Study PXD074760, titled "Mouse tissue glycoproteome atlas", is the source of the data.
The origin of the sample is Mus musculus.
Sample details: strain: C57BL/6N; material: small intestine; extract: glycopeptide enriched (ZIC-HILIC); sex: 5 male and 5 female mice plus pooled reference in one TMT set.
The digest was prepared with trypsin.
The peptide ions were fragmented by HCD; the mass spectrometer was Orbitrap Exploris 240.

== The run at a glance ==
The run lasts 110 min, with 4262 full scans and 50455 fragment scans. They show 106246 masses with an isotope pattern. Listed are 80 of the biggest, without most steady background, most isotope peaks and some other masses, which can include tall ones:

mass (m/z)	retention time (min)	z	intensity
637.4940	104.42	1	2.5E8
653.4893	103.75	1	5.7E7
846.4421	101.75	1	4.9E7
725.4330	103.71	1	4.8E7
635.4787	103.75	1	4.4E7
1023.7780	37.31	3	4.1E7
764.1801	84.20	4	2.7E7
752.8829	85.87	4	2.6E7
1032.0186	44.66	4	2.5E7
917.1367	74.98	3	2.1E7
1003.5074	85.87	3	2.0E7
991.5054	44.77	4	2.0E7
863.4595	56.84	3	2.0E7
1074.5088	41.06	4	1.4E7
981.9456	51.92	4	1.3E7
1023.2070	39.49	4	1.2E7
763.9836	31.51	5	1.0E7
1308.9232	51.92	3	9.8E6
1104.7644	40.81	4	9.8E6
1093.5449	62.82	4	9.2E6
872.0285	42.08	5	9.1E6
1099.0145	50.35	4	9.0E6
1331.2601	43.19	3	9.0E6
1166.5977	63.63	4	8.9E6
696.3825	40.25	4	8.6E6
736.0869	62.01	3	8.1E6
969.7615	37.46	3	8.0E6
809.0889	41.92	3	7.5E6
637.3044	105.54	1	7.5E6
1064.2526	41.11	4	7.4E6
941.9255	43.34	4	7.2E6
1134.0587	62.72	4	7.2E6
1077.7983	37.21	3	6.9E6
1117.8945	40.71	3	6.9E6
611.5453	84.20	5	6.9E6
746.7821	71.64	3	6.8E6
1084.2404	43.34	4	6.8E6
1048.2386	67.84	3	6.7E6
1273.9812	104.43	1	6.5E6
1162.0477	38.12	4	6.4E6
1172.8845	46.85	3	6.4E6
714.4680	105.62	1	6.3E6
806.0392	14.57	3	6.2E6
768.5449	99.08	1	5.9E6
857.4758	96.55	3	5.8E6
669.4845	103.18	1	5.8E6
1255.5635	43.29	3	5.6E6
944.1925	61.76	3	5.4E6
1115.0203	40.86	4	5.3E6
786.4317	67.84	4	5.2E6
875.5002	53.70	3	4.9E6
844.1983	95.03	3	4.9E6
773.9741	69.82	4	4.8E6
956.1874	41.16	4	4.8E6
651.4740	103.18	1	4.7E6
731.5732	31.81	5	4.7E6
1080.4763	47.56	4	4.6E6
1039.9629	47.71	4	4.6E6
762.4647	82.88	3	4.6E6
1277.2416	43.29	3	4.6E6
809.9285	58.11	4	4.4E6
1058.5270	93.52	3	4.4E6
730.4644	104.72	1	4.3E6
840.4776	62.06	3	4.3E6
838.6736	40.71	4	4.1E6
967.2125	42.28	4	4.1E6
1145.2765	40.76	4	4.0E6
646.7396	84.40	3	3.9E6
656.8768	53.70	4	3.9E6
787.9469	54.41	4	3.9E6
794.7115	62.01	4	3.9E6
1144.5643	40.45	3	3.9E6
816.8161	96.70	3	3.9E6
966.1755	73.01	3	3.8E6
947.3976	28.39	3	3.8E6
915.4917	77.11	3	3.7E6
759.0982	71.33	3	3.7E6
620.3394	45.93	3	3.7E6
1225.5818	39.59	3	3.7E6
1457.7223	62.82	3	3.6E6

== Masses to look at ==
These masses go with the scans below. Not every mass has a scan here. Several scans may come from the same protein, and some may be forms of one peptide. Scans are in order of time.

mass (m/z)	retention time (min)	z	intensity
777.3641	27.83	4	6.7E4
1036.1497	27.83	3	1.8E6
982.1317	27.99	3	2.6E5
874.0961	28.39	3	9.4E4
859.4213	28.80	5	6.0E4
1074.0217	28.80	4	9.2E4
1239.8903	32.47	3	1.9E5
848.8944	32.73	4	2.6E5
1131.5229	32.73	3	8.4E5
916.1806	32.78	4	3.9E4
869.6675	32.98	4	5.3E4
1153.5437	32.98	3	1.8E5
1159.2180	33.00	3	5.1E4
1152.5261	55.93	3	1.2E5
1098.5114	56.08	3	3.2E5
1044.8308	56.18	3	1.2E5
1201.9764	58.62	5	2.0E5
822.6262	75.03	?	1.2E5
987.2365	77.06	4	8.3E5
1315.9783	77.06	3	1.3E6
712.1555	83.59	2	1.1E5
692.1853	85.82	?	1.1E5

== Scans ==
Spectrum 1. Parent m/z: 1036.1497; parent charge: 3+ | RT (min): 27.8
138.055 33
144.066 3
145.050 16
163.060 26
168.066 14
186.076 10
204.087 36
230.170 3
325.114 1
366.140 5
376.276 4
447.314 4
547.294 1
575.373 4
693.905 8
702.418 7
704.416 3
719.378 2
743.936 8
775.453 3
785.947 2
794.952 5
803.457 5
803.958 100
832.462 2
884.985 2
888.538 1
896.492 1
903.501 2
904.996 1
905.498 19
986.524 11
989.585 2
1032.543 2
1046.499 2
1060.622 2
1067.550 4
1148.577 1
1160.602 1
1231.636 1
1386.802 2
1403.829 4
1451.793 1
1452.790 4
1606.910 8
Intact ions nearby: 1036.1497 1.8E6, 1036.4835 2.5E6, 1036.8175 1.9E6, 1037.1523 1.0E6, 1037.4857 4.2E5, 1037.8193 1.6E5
Matches:
1. [TMT6plex]-NATLAEQAK[TMT6plex] plus an N-glycan near 1703 Da; its composition is open, 90%
Explained peaks:
- oxonium HexNAc fragment, 138.055
- oxonium HexNAc fragment, 144.066
- oxonium HexNAc-2H2O, 168.066
- oxonium HexNAc-H2O, 186.076
- oxonium HexNAc, 204.087
- cleaved tag, 230.170
- oxonium HexHexNAc, 366.140
- y1, 376.276
- y2, 447.314
- y3, 575.373
- Y0++, 702.418
- y4, 704.416
- y5, 775.453
- Y1++, 803.958
- y6, 888.538
- Y2++, 905.498
- Y3++, 986.524
- y7, 989.585
- y8, 1060.622
- Y4++, 1067.550
- Y5++, 1148.577
- Y0, 1403.829
- Y1, 1606.910

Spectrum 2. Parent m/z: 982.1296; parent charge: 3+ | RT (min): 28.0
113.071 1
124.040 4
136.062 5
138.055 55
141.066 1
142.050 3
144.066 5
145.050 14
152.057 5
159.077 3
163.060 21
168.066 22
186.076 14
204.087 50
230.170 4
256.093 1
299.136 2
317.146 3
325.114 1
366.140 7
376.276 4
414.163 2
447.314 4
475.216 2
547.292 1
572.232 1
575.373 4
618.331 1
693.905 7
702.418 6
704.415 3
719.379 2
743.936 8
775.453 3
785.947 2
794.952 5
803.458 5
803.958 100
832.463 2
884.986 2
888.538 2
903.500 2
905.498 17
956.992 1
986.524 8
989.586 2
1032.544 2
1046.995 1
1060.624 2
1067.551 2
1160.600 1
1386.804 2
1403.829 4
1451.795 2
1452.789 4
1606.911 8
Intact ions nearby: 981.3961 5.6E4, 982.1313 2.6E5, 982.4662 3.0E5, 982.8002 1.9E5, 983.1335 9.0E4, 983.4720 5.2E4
Matches:
1. [TMT6plex]-N[Glycan:HexNAc2Hex7]ATLAEQAK[TMT6plex], 90%
Explained peaks:
- oxonium HexNAc fragment, 138.055
- oxonium HexNAc fragment, 144.066
- oxonium HexNAc-2H2O, 168.066
- oxonium HexNAc-H2O, 186.076
- oxonium HexNAc, 204.087
- cleaved tag, 230.170
- oxonium HexHexNAc, 366.140
- y1, 376.276
- y2, 447.314
- y3, 575.373
- Y0++, 702.418
- y4, 704.415
- y5, 775.453
- Y1++, 803.958
- y6, 888.538
- Y2++, 905.498
- Y3++, 986.524
- y7, 989.586
- y8, 1060.624
- Y4++, 1067.551
- Y0, 1403.829
- Y1, 1606.911

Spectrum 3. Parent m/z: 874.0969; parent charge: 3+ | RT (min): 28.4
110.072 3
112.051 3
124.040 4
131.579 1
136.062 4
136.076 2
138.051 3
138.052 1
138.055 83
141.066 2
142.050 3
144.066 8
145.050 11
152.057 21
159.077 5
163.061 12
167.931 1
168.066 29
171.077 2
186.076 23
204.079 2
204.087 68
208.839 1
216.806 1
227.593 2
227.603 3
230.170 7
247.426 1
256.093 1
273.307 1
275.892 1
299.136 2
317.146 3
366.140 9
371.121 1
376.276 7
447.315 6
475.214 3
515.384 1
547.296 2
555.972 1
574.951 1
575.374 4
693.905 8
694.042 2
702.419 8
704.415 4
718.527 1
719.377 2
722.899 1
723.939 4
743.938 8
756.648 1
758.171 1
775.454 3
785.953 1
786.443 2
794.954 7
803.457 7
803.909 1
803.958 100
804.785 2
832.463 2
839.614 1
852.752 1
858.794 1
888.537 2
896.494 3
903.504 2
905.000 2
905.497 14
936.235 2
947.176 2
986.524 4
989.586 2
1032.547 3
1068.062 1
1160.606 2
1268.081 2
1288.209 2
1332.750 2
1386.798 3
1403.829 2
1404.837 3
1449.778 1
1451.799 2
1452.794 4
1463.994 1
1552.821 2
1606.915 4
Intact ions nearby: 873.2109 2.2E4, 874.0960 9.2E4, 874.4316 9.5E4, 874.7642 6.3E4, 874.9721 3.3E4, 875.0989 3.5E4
Matches:
1. [TMT6plex]-NATLAEQAK[TMT6plex] with an N-glycan of about 1216 Da, composition not settled, 90%
Explained peaks:
- oxonium HexNAc fragment, 138.055
- oxonium HexNAc fragment, 144.066
- oxonium HexNAc-2H2O, 168.066
- oxonium HexNAc-H2O, 186.076
- oxonium HexNAc, 204.087
- cleaved tag, 230.170
- oxonium HexHexNAc, 366.140
- y1, 376.276
- y2, 447.315
- y3, 575.374
- Y0++, 702.419
- y4, 704.415
- y5, 775.454
- Y1++, 803.958
- y6, 888.537
- Y2++, 905.497
- Y3++, 986.524
- y7, 989.586
- Y0, 1403.829
- Y0 isotope, 1404.837
- Y1, 1606.915

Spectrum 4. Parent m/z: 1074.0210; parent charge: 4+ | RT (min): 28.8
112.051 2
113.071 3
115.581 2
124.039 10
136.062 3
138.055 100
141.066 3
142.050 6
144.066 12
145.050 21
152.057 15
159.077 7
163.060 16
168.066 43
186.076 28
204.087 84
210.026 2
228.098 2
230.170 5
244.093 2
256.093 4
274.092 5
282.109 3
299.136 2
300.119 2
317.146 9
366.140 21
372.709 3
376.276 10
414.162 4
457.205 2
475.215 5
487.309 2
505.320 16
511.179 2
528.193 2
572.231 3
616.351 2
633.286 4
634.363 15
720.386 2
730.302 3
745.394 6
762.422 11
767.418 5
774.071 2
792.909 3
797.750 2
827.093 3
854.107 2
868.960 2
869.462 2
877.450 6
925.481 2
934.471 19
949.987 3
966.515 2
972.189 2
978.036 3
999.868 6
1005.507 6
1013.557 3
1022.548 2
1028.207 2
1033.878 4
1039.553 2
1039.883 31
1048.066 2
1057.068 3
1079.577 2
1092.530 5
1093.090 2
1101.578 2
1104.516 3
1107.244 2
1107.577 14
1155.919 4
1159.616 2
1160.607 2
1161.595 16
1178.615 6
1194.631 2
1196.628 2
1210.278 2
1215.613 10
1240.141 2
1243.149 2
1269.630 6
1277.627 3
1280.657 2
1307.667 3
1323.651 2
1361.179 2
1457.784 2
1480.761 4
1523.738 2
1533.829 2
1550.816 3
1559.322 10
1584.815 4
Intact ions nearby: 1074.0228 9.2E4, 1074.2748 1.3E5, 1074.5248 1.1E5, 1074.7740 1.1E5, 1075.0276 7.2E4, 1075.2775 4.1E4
Matches:
1. [TMT6plex]-DK[TMT6plex]NGTRAEPPLNASAGDQEEK[TMT6plex] with an N-glycan of about 1379 Da, composition not settled, 90%
Explained peaks:
- oxonium HexNAc fragment, 138.055
- int. GT-H2O, 141.066
- oxonium HexNAc fragment, 144.066
- int. GT, 159.077
- oxonium HexNAc-2H2O, 168.066
- oxonium HexNAc-H2O, 186.076
- oxonium HexNAc, 204.087
- cleaved tag, 230.170
- int. DQ, 244.093
- oxonium HexHexNAc, 366.140
- y4-H2O++, 372.709
- y1, 376.276
- y2-H2O, 487.309
- y2, 505.320
- oxonium Hex2HexNAc, 528.193
- y3-H2O, 616.351
- y3, 634.363
- y4-NH3, 745.394
- y4, 762.422
- y13++, 792.909
- y5, 877.450
- y6, 934.471
- Y0+++, 972.189
- y7, 1005.507
- Y1+++, 1039.883
- y8, 1092.530
- Y2+++, 1107.577
- Y3+++, 1161.595
- b19-H2O++, 1196.628
- Y4+++, 1215.613
- Y5+++, 1269.630
- y10, 1277.627
- Y0++, 1457.784
- Y1++, 1559.322
- y13, 1584.815

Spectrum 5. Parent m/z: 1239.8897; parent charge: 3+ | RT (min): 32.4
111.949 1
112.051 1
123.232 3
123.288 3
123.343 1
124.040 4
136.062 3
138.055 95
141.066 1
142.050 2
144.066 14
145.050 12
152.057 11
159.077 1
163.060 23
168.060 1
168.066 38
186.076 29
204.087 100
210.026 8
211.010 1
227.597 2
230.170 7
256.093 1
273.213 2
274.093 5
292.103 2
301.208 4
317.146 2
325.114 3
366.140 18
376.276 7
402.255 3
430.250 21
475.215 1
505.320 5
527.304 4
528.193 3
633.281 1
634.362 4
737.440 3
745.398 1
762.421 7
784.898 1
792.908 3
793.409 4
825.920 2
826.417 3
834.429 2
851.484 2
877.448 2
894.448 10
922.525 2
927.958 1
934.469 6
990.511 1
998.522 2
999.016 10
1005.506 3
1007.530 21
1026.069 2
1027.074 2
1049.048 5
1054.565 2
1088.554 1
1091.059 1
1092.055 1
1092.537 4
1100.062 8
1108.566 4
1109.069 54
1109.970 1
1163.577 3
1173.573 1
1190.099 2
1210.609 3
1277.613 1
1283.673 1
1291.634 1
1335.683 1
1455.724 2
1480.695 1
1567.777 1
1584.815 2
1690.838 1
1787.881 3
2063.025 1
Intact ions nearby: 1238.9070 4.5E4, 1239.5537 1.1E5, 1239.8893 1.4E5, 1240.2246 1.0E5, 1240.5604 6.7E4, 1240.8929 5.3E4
Matches:
1. [TMT6plex]-AEPPLNASAGDQEEK[TMT6plex] plus an N-glycan near 1703 Da; its composition is open, taking the precursor as the M+1 isotope peak, 90%
Explained peaks:
- oxonium HexNAc fragment, 138.055
- int. AS-H2O, 141.066
- oxonium HexNAc fragment, 144.066
- int. AS, 159.077
- oxonium HexNAc-2H2O, 168.066
- oxonium HexNAc-H2O, 186.076
- oxonium HexNAc, 204.087
- cleaved tag, 230.170
- a1, 273.213
- b1, 301.208
- oxonium HexHexNAc, 366.140
- y1, 376.276
- a2, 402.255
- b2, 430.250
- y2, 505.320
- b3, 527.304
- oxonium Hex2HexNAc, 528.193
- y3, 634.362
- b5, 737.440
- y4-NH3, 745.398
- y4, 762.421
- y13++, 792.908
- y13++ isotope, 793.409
- b6, 851.484
- y5, 877.448
- b7, 922.525
- y6, 934.469
- y7, 1005.506
- Y0++, 1007.530
- y8, 1092.537
- Y1++, 1109.069
- y9, 1163.577
- Y2++, 1210.609
- y10, 1277.613
- Y3++, 1291.634
- y13-NH3, 1567.777
- y13, 1584.815

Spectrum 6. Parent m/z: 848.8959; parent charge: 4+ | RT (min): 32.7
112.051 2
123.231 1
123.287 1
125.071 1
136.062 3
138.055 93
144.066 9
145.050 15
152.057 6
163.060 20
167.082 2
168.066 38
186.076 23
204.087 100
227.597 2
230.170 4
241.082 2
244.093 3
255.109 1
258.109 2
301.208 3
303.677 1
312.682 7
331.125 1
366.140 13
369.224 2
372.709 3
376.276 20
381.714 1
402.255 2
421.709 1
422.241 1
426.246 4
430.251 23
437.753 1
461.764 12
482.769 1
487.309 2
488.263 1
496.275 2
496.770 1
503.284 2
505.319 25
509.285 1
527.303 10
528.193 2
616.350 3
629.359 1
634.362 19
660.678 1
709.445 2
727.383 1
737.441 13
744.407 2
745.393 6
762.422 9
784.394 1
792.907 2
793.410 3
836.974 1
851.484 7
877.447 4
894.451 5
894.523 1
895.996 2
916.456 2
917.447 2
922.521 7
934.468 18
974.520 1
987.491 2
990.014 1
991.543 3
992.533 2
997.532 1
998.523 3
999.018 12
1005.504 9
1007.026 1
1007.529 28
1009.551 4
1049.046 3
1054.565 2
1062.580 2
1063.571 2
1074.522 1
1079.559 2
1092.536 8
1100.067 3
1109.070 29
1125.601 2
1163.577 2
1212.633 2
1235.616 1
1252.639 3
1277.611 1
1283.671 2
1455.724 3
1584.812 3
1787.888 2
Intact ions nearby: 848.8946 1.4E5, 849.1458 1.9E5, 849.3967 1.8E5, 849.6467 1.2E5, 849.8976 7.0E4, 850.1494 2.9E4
Matches:
1. [TMT6plex]-AEPPLNASAGDQEEK[TMT6plex] plus an N-glycan near 1379 Da; its composition is open, 90%
Explained peaks:
- oxonium HexNAc fragment, 138.055
- oxonium HexNAc fragment, 144.066
- oxonium HexNAc-2H2O, 168.066
- oxonium HexNAc-H2O, 186.076
- oxonium HexNAc, 204.087
- cleaved tag, 230.170
- int. DQ, 244.093
- int. QE, 258.109
- b1, 301.208
- int. SAGD, 331.125
- oxonium HexHexNAc, 366.140
- y4-H2O++, 372.709
- y1, 376.276
- y4++, 381.714
- a2, 402.255
- int. PPLN, 422.241
- b2, 430.251
- y2-H2O, 487.309
- y2, 505.319
- b3, 527.303
- oxonium Hex2HexNAc, 528.193
- y3-H2O, 616.350
- y3, 634.362
- a5, 709.445
- b5, 737.441
- y4-H2O, 744.407
- y4-NH3, 745.393
- y4, 762.422
- y13-NH3++, 784.394
- y13++, 792.907
- y13++ isotope, 793.410
- b6, 851.484
- y5, 877.447
- a7, 894.523
- y6-H2O, 916.456
- y6-NH3, 917.447
- b7, 922.521
- y6, 934.468
- y7-H2O, 987.491
- b8-H2O, 991.543
- b8-NH3, 992.533
- y7, 1005.504
- Y0++, 1007.529
- b8, 1009.551
- b9-H2O, 1062.580
- b9-NH3, 1063.571
- y8-H2O, 1074.522
- y8, 1092.536
- Y1++, 1109.070
- y9, 1163.577
- b11-NH3, 1235.616
- b11, 1252.639
- y10, 1277.611
- y13, 1584.812

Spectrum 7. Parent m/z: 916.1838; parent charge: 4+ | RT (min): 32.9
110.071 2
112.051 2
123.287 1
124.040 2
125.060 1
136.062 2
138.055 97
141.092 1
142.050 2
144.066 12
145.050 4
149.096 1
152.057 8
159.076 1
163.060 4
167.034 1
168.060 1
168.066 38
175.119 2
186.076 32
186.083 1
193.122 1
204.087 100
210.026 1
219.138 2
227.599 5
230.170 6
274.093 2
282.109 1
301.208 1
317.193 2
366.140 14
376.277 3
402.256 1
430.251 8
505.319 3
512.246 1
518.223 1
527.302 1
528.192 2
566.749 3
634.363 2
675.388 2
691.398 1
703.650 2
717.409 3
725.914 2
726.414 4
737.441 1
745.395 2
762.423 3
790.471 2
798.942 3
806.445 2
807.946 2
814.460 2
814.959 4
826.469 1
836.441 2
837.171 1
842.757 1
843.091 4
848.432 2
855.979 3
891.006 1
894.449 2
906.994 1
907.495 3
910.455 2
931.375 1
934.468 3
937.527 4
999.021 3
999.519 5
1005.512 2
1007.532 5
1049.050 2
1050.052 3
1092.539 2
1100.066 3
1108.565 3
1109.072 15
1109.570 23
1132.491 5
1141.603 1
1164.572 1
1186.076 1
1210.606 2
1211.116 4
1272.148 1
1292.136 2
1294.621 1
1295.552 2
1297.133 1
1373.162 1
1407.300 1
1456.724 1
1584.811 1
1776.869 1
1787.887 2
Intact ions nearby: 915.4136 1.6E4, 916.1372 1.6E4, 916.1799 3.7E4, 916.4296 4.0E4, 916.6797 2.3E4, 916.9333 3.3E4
Matches:
1. [TMT6plex]-AEPPLNASAGDQEEK[TMT6plex] with an N-glycan of about 1648 Da, composition not settled, 90%
Explained peaks:
- oxonium HexNAc fragment, 138.055
- oxonium HexNAc fragment, 144.066
- int. AS, 159.076
- oxonium HexNAc-2H2O, 168.066
- oxonium HexNAc-H2O, 186.076
- oxonium HexNAc, 204.087
- cleaved tag, 230.170
- b1, 301.208
- oxonium HexHexNAc, 366.140
- y1, 376.277
- a2, 402.256
- b2, 430.251
- y2, 505.319
- b3, 527.302
- oxonium Hex2HexNAc, 528.192
- y3, 634.363
- b5, 737.441
- y4-NH3, 745.395
- y4, 762.423
- y14-H2O++, 848.432
- y6, 934.468
- y7, 1005.512
- Y0++, 1007.532
- y8, 1092.539
- Y1++, 1109.072
- Y1++ isotope, 1109.570
- Y2++, 1210.606
- Y2++ isotope, 1211.116
- y13, 1584.811

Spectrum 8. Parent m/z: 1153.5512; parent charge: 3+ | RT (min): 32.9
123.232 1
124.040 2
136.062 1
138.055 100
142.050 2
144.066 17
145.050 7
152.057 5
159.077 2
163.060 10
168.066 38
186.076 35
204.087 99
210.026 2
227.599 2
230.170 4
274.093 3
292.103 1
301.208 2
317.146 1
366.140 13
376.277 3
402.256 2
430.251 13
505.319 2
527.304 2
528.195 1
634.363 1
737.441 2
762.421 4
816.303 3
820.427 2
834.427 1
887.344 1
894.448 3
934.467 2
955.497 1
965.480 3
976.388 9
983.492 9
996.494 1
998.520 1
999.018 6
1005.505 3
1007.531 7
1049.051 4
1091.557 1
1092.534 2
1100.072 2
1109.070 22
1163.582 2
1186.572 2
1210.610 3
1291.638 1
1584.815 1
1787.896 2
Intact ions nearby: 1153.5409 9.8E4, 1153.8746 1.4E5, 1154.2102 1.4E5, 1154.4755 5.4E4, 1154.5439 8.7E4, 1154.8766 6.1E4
Matches:
1. [TMT6plex]-AEPPLNASAGDQEEK[TMT6plex], glycosylated (about 1445 Da of glycan, composition uncertain), 90%
Explained peaks:
- oxonium HexNAc fragment, 138.055
- oxonium HexNAc fragment, 144.066
- int. AS, 159.077
- oxonium HexNAc-2H2O, 168.066
- oxonium HexNAc-H2O, 186.076
- oxonium HexNAc, 204.087
- cleaved tag, 230.170
- b1, 301.208
- oxonium HexHexNAc, 366.140
- y1, 376.277
- a2, 402.256
- b2, 430.251
- y2, 505.319
- b3, 527.304
- oxonium Hex2HexNAc, 528.195
- y3, 634.363
- b5, 737.441
- y4, 762.421
- y6, 934.467
- y7, 1005.505
- Y0++, 1007.531
- y8, 1092.534
- Y1++, 1109.070
- y9, 1163.582
- Y2++, 1210.610
- Y3++, 1291.638
- y13, 1584.815

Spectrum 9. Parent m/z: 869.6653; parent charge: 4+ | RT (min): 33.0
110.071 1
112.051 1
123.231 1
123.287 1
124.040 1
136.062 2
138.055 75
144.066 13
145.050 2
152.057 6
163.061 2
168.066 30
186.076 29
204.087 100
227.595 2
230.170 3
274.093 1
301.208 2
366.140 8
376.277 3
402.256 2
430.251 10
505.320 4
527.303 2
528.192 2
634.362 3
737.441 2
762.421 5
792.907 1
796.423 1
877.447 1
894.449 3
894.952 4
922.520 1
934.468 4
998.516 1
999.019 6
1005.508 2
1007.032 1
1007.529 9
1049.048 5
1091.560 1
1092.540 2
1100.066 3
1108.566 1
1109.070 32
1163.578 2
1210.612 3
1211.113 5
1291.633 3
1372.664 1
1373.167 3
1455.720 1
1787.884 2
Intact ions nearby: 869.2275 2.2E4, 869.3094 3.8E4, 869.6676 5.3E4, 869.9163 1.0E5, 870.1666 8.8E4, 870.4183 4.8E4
Matches:
1. [TMT6plex]-AEPPLNASAGDQEEK[TMT6plex] plus an N-glycan near 1461 Da; its composition is open, taking the precursor as the M+1 isotope peak, 90%
Explained peaks:
- oxonium HexNAc fragment, 138.055
- oxonium HexNAc fragment, 144.066
- oxonium HexNAc-2H2O, 168.066
- oxonium HexNAc-H2O, 186.076
- oxonium HexNAc, 204.087
- cleaved tag, 230.170
- b1, 301.208
- oxonium HexHexNAc, 366.140
- y1, 376.277
- a2, 402.256
- b2, 430.251
- y2, 505.320
- b3, 527.303
- oxonium Hex2HexNAc, 528.192
- y3, 634.362
- b5, 737.441
- y4, 762.421
- y13++, 792.907
- y5, 877.447
- b7, 922.520
- y6, 934.468
- y7, 1005.508
- Y0++, 1007.529
- y8, 1092.540
- Y1++, 1109.070
- y9, 1163.578
- Y2++, 1210.612
- Y2++ isotope, 1211.113
- Y3++, 1291.633

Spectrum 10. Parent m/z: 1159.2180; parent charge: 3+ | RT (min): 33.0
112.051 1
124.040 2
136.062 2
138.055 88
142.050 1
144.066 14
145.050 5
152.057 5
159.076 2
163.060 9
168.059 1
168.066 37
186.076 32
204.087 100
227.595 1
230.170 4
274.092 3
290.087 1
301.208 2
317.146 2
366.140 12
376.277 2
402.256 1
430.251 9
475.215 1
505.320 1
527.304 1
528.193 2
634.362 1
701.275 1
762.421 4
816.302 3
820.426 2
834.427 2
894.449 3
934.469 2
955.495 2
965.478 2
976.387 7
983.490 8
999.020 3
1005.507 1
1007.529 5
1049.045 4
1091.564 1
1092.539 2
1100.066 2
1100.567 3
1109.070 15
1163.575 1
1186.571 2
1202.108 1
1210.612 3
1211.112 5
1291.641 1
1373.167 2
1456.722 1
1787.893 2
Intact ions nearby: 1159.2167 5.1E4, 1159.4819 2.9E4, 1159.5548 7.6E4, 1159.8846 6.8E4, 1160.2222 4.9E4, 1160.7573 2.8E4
Matches:
1. [TMT6plex]-AEPPLNASAGDQEEK[TMT6plex] plus an N-glycan near 1461 Da; its composition is open, taking the precursor as the M+1 isotope peak, 90%
Explained peaks:
- oxonium HexNAc fragment, 138.055
- oxonium HexNAc fragment, 144.066
- int. AS, 159.076
- oxonium HexNAc-2H2O, 168.066
- oxonium HexNAc-H2O, 186.076
- oxonium HexNAc, 204.087
- cleaved tag, 230.170
- b1, 301.208
- oxonium HexHexNAc, 366.140
- y1, 376.277
- a2, 402.256
- b2, 430.251
- y2, 505.320
- b3, 527.304
- oxonium Hex2HexNAc, 528.193
- y3, 634.362
- y4, 762.421
- y6, 934.469
- y7, 1005.507
- Y0++, 1007.529
- y8, 1092.539
- Y1++, 1109.070
- y9, 1163.575
- Y2++, 1210.612
- Y2++ isotope, 1211.112
- Y3++, 1291.641

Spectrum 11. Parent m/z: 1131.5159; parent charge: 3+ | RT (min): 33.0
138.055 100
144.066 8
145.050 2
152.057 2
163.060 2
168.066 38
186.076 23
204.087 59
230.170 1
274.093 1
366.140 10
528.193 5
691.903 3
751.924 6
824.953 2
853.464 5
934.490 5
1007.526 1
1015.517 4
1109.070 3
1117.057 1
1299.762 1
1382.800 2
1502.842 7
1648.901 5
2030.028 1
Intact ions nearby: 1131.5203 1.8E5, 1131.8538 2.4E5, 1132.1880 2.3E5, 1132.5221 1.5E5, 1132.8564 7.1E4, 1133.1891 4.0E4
Matches: no peptide assigned

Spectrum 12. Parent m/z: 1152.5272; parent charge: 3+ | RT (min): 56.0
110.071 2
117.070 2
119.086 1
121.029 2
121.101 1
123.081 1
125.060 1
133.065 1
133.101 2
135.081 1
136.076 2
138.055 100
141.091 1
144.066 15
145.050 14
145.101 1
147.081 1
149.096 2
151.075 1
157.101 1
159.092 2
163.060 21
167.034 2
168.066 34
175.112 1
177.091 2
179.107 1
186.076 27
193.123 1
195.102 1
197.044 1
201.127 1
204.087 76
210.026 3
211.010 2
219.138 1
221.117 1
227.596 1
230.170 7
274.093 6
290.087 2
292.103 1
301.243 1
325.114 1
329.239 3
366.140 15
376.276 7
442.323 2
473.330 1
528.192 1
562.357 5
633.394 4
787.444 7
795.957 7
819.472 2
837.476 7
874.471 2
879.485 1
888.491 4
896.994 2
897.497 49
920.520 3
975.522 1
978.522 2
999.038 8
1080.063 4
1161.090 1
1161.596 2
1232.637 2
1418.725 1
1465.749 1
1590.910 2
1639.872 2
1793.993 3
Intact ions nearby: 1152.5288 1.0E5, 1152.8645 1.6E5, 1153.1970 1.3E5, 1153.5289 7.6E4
Matches:
1. [TMT6plex]-VINDTWAWK[TMT6plex] plus an N-glycan near 1865 Da; its composition is open, 90%
Explained peaks:
- oxonium HexNAc fragment, 138.055
- oxonium HexNAc fragment, 144.066
- immonium W, 159.092
- oxonium HexNAc-2H2O, 168.066
- oxonium HexNAc-H2O, 186.076
- oxonium HexNAc, 204.087
- cleaved tag, 230.170
- a1, 301.243
- b1, 329.239
- oxonium HexHexNAc, 366.140
- y1, 376.276
- b2, 442.323
- oxonium Hex2HexNAc, 528.192
- y2, 562.357
- y3, 633.394
- Y0++, 795.957
- y4, 819.472
- Y1++, 897.497
- y5, 920.520
- Y2++, 999.038
- Y3++, 1080.063
- Y4++, 1161.090
- Y4++ isotope, 1161.596
- Y0, 1590.910
- Y1, 1793.993

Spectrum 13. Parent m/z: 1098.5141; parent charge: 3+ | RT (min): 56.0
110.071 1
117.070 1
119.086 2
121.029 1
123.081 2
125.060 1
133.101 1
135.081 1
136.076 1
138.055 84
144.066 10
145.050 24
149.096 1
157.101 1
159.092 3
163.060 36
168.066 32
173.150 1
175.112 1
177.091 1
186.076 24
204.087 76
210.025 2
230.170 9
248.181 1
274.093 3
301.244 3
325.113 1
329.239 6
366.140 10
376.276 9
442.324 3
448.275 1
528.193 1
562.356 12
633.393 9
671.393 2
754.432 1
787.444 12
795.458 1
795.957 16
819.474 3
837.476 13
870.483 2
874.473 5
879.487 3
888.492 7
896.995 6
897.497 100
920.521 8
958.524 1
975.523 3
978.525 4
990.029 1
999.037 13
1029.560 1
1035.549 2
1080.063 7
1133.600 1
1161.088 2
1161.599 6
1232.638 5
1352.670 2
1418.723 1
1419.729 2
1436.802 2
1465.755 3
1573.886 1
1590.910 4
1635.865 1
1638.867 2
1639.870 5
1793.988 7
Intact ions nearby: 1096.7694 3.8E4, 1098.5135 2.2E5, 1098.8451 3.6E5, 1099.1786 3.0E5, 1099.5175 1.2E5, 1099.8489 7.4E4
Matches:
1. [TMT6plex]-VINDTWAWK[TMT6plex], glycosylated (about 1703 Da of glycan, composition uncertain), 90%
Explained peaks:
- oxonium HexNAc fragment, 138.055
- oxonium HexNAc fragment, 144.066
- immonium W, 159.092
- oxonium HexNAc-2H2O, 168.066
- oxonium HexNAc-H2O, 186.076
- oxonium HexNAc, 204.087
- cleaved tag, 230.170
- a1, 301.244
- b1, 329.239
- oxonium HexHexNAc, 366.140
- y1, 376.276
- b2, 442.324
- oxonium Hex2HexNAc, 528.193
- y2, 562.356
- y3, 633.393
- b4, 671.393
- b5-H2O, 754.432
- Y0++, 795.957
- y4, 819.474
- Y1++, 897.497
- y5, 920.521
- b6, 958.524
- Y2++, 999.037
- b7, 1029.560
- y6, 1035.549
- Y3++, 1080.063
- Y4++, 1161.088
- Y4++ isotope, 1161.599
- Y0, 1590.910
- Y1, 1793.988

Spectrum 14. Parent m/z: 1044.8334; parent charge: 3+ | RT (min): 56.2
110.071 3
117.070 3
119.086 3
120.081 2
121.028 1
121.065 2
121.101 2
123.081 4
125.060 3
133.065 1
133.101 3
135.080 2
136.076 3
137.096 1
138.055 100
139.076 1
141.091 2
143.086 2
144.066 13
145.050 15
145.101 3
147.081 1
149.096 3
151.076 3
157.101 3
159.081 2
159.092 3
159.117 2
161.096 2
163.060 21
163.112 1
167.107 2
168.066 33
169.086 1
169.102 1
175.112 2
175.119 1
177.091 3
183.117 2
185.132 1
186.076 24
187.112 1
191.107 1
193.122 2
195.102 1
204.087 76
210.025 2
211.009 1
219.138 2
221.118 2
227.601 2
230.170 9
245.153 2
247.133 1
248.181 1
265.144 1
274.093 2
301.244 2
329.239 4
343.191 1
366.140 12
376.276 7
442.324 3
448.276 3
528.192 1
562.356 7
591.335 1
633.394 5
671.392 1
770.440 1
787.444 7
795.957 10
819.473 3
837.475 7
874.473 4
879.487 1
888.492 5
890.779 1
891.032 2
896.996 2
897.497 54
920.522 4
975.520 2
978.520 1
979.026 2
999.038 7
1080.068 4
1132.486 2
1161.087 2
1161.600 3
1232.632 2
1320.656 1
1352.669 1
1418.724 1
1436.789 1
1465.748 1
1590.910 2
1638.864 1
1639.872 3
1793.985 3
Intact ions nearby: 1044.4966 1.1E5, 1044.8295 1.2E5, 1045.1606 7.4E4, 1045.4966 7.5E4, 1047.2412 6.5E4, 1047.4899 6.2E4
Matches:
1. [TMT6plex]-VINDTWAWK[TMT6plex] with an N-glycan of about 1541 Da, composition not settled, taking the precursor as the M+1 isotope peak, 90%
Explained peaks:
- oxonium HexNAc fragment, 138.055
- oxonium HexNAc fragment, 144.066
- immonium W, 159.092
- oxonium HexNAc-2H2O, 168.066
- oxonium HexNAc-H2O, 186.076
- oxonium HexNAc, 204.087
- cleaved tag, 230.170
- a1, 301.244
- b1, 329.239
- oxonium HexHexNAc, 366.140
- y1, 376.276
- b2, 442.324
- oxonium Hex2HexNAc, 528.192
- y2, 562.356
- y3, 633.394
- b4, 671.392
- Y0++, 795.957
- y4, 819.473
- Y1++, 897.497
- y5, 920.522
- Y2++, 999.038
- Y3++, 1080.068
- Y4++, 1161.087
- Y0, 1590.910
- Y1, 1793.985

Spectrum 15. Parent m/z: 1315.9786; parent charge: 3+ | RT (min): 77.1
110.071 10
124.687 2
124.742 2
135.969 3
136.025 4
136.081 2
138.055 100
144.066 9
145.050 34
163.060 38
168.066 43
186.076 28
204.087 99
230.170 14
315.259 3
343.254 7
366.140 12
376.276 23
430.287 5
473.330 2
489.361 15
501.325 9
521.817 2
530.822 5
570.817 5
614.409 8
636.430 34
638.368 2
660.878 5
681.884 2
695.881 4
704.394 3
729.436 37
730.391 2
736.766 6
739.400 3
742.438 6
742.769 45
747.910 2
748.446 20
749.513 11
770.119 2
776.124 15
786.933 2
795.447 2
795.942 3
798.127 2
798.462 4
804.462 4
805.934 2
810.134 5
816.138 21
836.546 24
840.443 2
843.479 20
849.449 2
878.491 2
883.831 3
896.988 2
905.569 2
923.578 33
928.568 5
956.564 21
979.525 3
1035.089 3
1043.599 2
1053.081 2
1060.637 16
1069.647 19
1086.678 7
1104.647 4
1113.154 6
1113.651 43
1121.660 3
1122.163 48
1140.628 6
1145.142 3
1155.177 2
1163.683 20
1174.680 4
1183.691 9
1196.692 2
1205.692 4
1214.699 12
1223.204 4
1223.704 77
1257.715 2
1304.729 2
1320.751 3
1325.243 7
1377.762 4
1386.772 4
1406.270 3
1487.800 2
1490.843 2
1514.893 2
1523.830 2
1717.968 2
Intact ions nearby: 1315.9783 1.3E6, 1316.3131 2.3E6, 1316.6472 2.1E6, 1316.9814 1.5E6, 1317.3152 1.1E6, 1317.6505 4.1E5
Matches:
1. [TMT6plex]-LSALDNLLN[Glycan:HexNAc2Hex8]HSSIFLK[TMT6plex], 90%
Explained peaks:
- immonium H, 110.071
- oxonium HexNAc fragment, 138.055
- oxonium HexNAc fragment, 144.066
- oxonium HexNAc-2H2O, 168.066
- oxonium HexNAc-H2O, 186.076
- oxonium HexNAc, 204.087
- cleaved tag, 230.170
- a1, 315.259
- b1, 343.254
- oxonium HexHexNAc, 366.140
- y1, 376.276
- b2, 430.287
- a3, 473.330
- y2, 489.361
- b3, 501.325
- y7-H2O++, 521.817
- y7++, 530.822
- b4, 614.409
- y3, 636.430
- b10++, 660.878
- b11-NH3++, 695.881
- b11++, 704.394
- b5, 729.436
- b12-NH3++, 739.400
- b12++, 747.910
- Y0+++, 748.446
- y4, 749.513
- b13-H2O++, 795.447
- b13-NH3++, 795.942
- Y1+++, 816.138
- y5, 836.546
- b6, 843.479
- Y2+++, 883.831
- y6-H2O, 905.569
- y6, 923.578
- a7, 928.568
- b7, 956.564
- y7, 1060.637
- b8, 1069.647
- Y0++, 1122.163
- y8, 1174.680
- b9, 1183.691
- Y1++, 1223.704
- b10, 1320.751
- Y2++, 1325.243
- Y3++, 1406.270
- y11, 1514.893

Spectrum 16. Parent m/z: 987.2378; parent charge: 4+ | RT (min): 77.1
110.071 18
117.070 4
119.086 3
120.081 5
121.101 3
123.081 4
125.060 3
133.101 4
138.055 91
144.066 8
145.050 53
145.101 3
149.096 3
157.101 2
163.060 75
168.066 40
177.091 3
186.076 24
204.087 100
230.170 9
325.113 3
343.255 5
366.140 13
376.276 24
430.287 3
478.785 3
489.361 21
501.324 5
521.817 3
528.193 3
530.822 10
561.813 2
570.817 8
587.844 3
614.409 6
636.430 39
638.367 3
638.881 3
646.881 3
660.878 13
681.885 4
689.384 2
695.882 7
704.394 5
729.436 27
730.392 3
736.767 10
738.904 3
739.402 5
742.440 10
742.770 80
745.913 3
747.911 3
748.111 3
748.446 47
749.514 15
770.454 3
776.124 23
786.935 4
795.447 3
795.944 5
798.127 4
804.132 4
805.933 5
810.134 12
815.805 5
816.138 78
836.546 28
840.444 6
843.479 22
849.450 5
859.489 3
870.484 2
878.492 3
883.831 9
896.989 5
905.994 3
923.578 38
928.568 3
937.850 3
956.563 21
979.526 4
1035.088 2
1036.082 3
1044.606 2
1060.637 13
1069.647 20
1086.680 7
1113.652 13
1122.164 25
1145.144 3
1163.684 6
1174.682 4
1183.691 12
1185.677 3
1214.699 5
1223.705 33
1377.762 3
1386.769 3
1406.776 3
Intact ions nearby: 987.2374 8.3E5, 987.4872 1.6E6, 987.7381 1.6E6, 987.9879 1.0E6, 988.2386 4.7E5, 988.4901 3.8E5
Matches:
1. [TMT6plex]-LSALDNLLNHSSIFLK[TMT6plex] with an N-glycan of about 1703 Da, composition not settled, 90%
Explained peaks:
- immonium H, 110.071
- immonium F, 120.081
- oxonium HexNAc fragment, 138.055
- oxonium HexNAc fragment, 144.066
- oxonium HexNAc-2H2O, 168.066
- oxonium HexNAc-H2O, 186.076
- oxonium HexNAc, 204.087
- cleaved tag, 230.170
- b1, 343.255
- oxonium HexHexNAc, 366.140
- y1, 376.276
- b2, 430.287
- y2, 489.361
- b3, 501.324
- y7-H2O++, 521.817
- oxonium Hex2HexNAc, 528.193
- y7++, 530.822
- y8++, 587.844
- b4, 614.409
- y3, 636.430
- b10++, 660.878
- b11-NH3++, 695.882
- b11++, 704.394
- b5, 729.436
- b12-H2O++, 738.904
- b12-NH3++, 739.402
- b12++, 747.911
- Y0+++, 748.446
- y4, 749.514
- b13-H2O++, 795.447
- b13-NH3++, 795.944
- Y1+++, 816.138
- y5, 836.546
- b6, 843.479
- Y2+++, 883.831
- y6, 923.578
- a7, 928.568
- Y3+++, 937.850
- b7, 956.563
- y7, 1060.637
- b8, 1069.647
- Y0++, 1122.164
- y8, 1174.682
- b9, 1183.691
- Y1++, 1223.705

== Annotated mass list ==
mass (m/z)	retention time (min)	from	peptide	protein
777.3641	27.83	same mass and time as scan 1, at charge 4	[TMT6plex]-NATLAEQAK[TMT6plex], glycosylated (about 1703 Da of glycan, composition uncertain)	Hyou1
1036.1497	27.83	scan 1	[TMT6plex]-NATLAEQAK[TMT6plex] plus an N-glycan near 1703 Da; its composition is open	Hyou1
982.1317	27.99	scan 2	[TMT6plex]-N[Glycan:HexNAc2Hex7]ATLAEQAK[TMT6plex]	Hyou1
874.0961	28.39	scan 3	[TMT6plex]-NATLAEQAK[TMT6plex] carrying about 1216 Da of N-glycan of unsettled composition	Hyou1
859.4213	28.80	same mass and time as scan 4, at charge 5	[TMT6plex]-DK[TMT6plex]NGTRAEPPLNASAGDQEEK[TMT6plex], glycosylated (about 1379 Da of glycan, composition uncertain)	Hyou1
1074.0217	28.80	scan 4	[TMT6plex]-DK[TMT6plex]NGTRAEPPLNASAGDQEEK[TMT6plex] with an N-glycan of about 1379 Da, composition not settled	Hyou1
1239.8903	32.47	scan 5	[TMT6plex]-AEPPLNASAGDQEEK[TMT6plex], glycosylated (about 1703 Da of glycan, composition uncertain), taking the precursor as the M+1 isotope peak	Hyou1
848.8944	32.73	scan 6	[TMT6plex]-AEPPLNASAGDQEEK[TMT6plex], glycosylated (about 1379 Da of glycan, composition uncertain)	Hyou1
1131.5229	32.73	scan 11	not assigned	-
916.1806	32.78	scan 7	[TMT6plex]-AEPPLNASAGDQEEK[TMT6plex] plus an N-glycan near 1648 Da; its composition is open	Hyou1
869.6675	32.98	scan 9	[TMT6plex]-AEPPLNASAGDQEEK[TMT6plex] plus an N-glycan near 1461 Da; its composition is open, taking the precursor as the M+1 isotope peak	Hyou1
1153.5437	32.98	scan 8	[TMT6plex]-AEPPLNASAGDQEEK[TMT6plex] carrying about 1445 Da of N-glycan of unsettled composition	Hyou1
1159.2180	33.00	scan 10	[TMT6plex]-AEPPLNASAGDQEEK[TMT6plex] carrying about 1461 Da of N-glycan of unsettled composition, taking the precursor as the M+1 isotope peak	Hyou1
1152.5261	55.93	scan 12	[TMT6plex]-VINDTWAWK[TMT6plex] carrying about 1865 Da of N-glycan of unsettled composition	Hyou1
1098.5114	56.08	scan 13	[TMT6plex]-VINDTWAWK[TMT6plex] plus an N-glycan near 1703 Da; its composition is open	Hyou1
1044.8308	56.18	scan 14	[TMT6plex]-VINDTWAWK[TMT6plex], glycosylated (about 1541 Da of glycan, composition uncertain), taking the precursor as the M+1 isotope peak	Hyou1
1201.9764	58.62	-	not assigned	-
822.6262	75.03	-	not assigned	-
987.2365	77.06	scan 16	[TMT6plex]-LSALDNLLNHSSIFLK[TMT6plex], glycosylated (about 1703 Da of glycan, composition uncertain)	Hyou1
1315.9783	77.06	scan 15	[TMT6plex]-LSALDNLLN[Glycan:HexNAc2Hex8]HSSIFLK[TMT6plex]	Hyou1
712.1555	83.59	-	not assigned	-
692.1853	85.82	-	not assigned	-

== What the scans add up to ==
- Scans 1, 2, 3, 4, 5, 6, 7, 8, 9, 10, 12, 13, 14, 15 and 16: 5 peptides of Hypoxia up-regulated protein 1 (Hyou1, Q9JKR6). These scans cover residues 822-837, 860-877 and 920-940 of its 999 residues.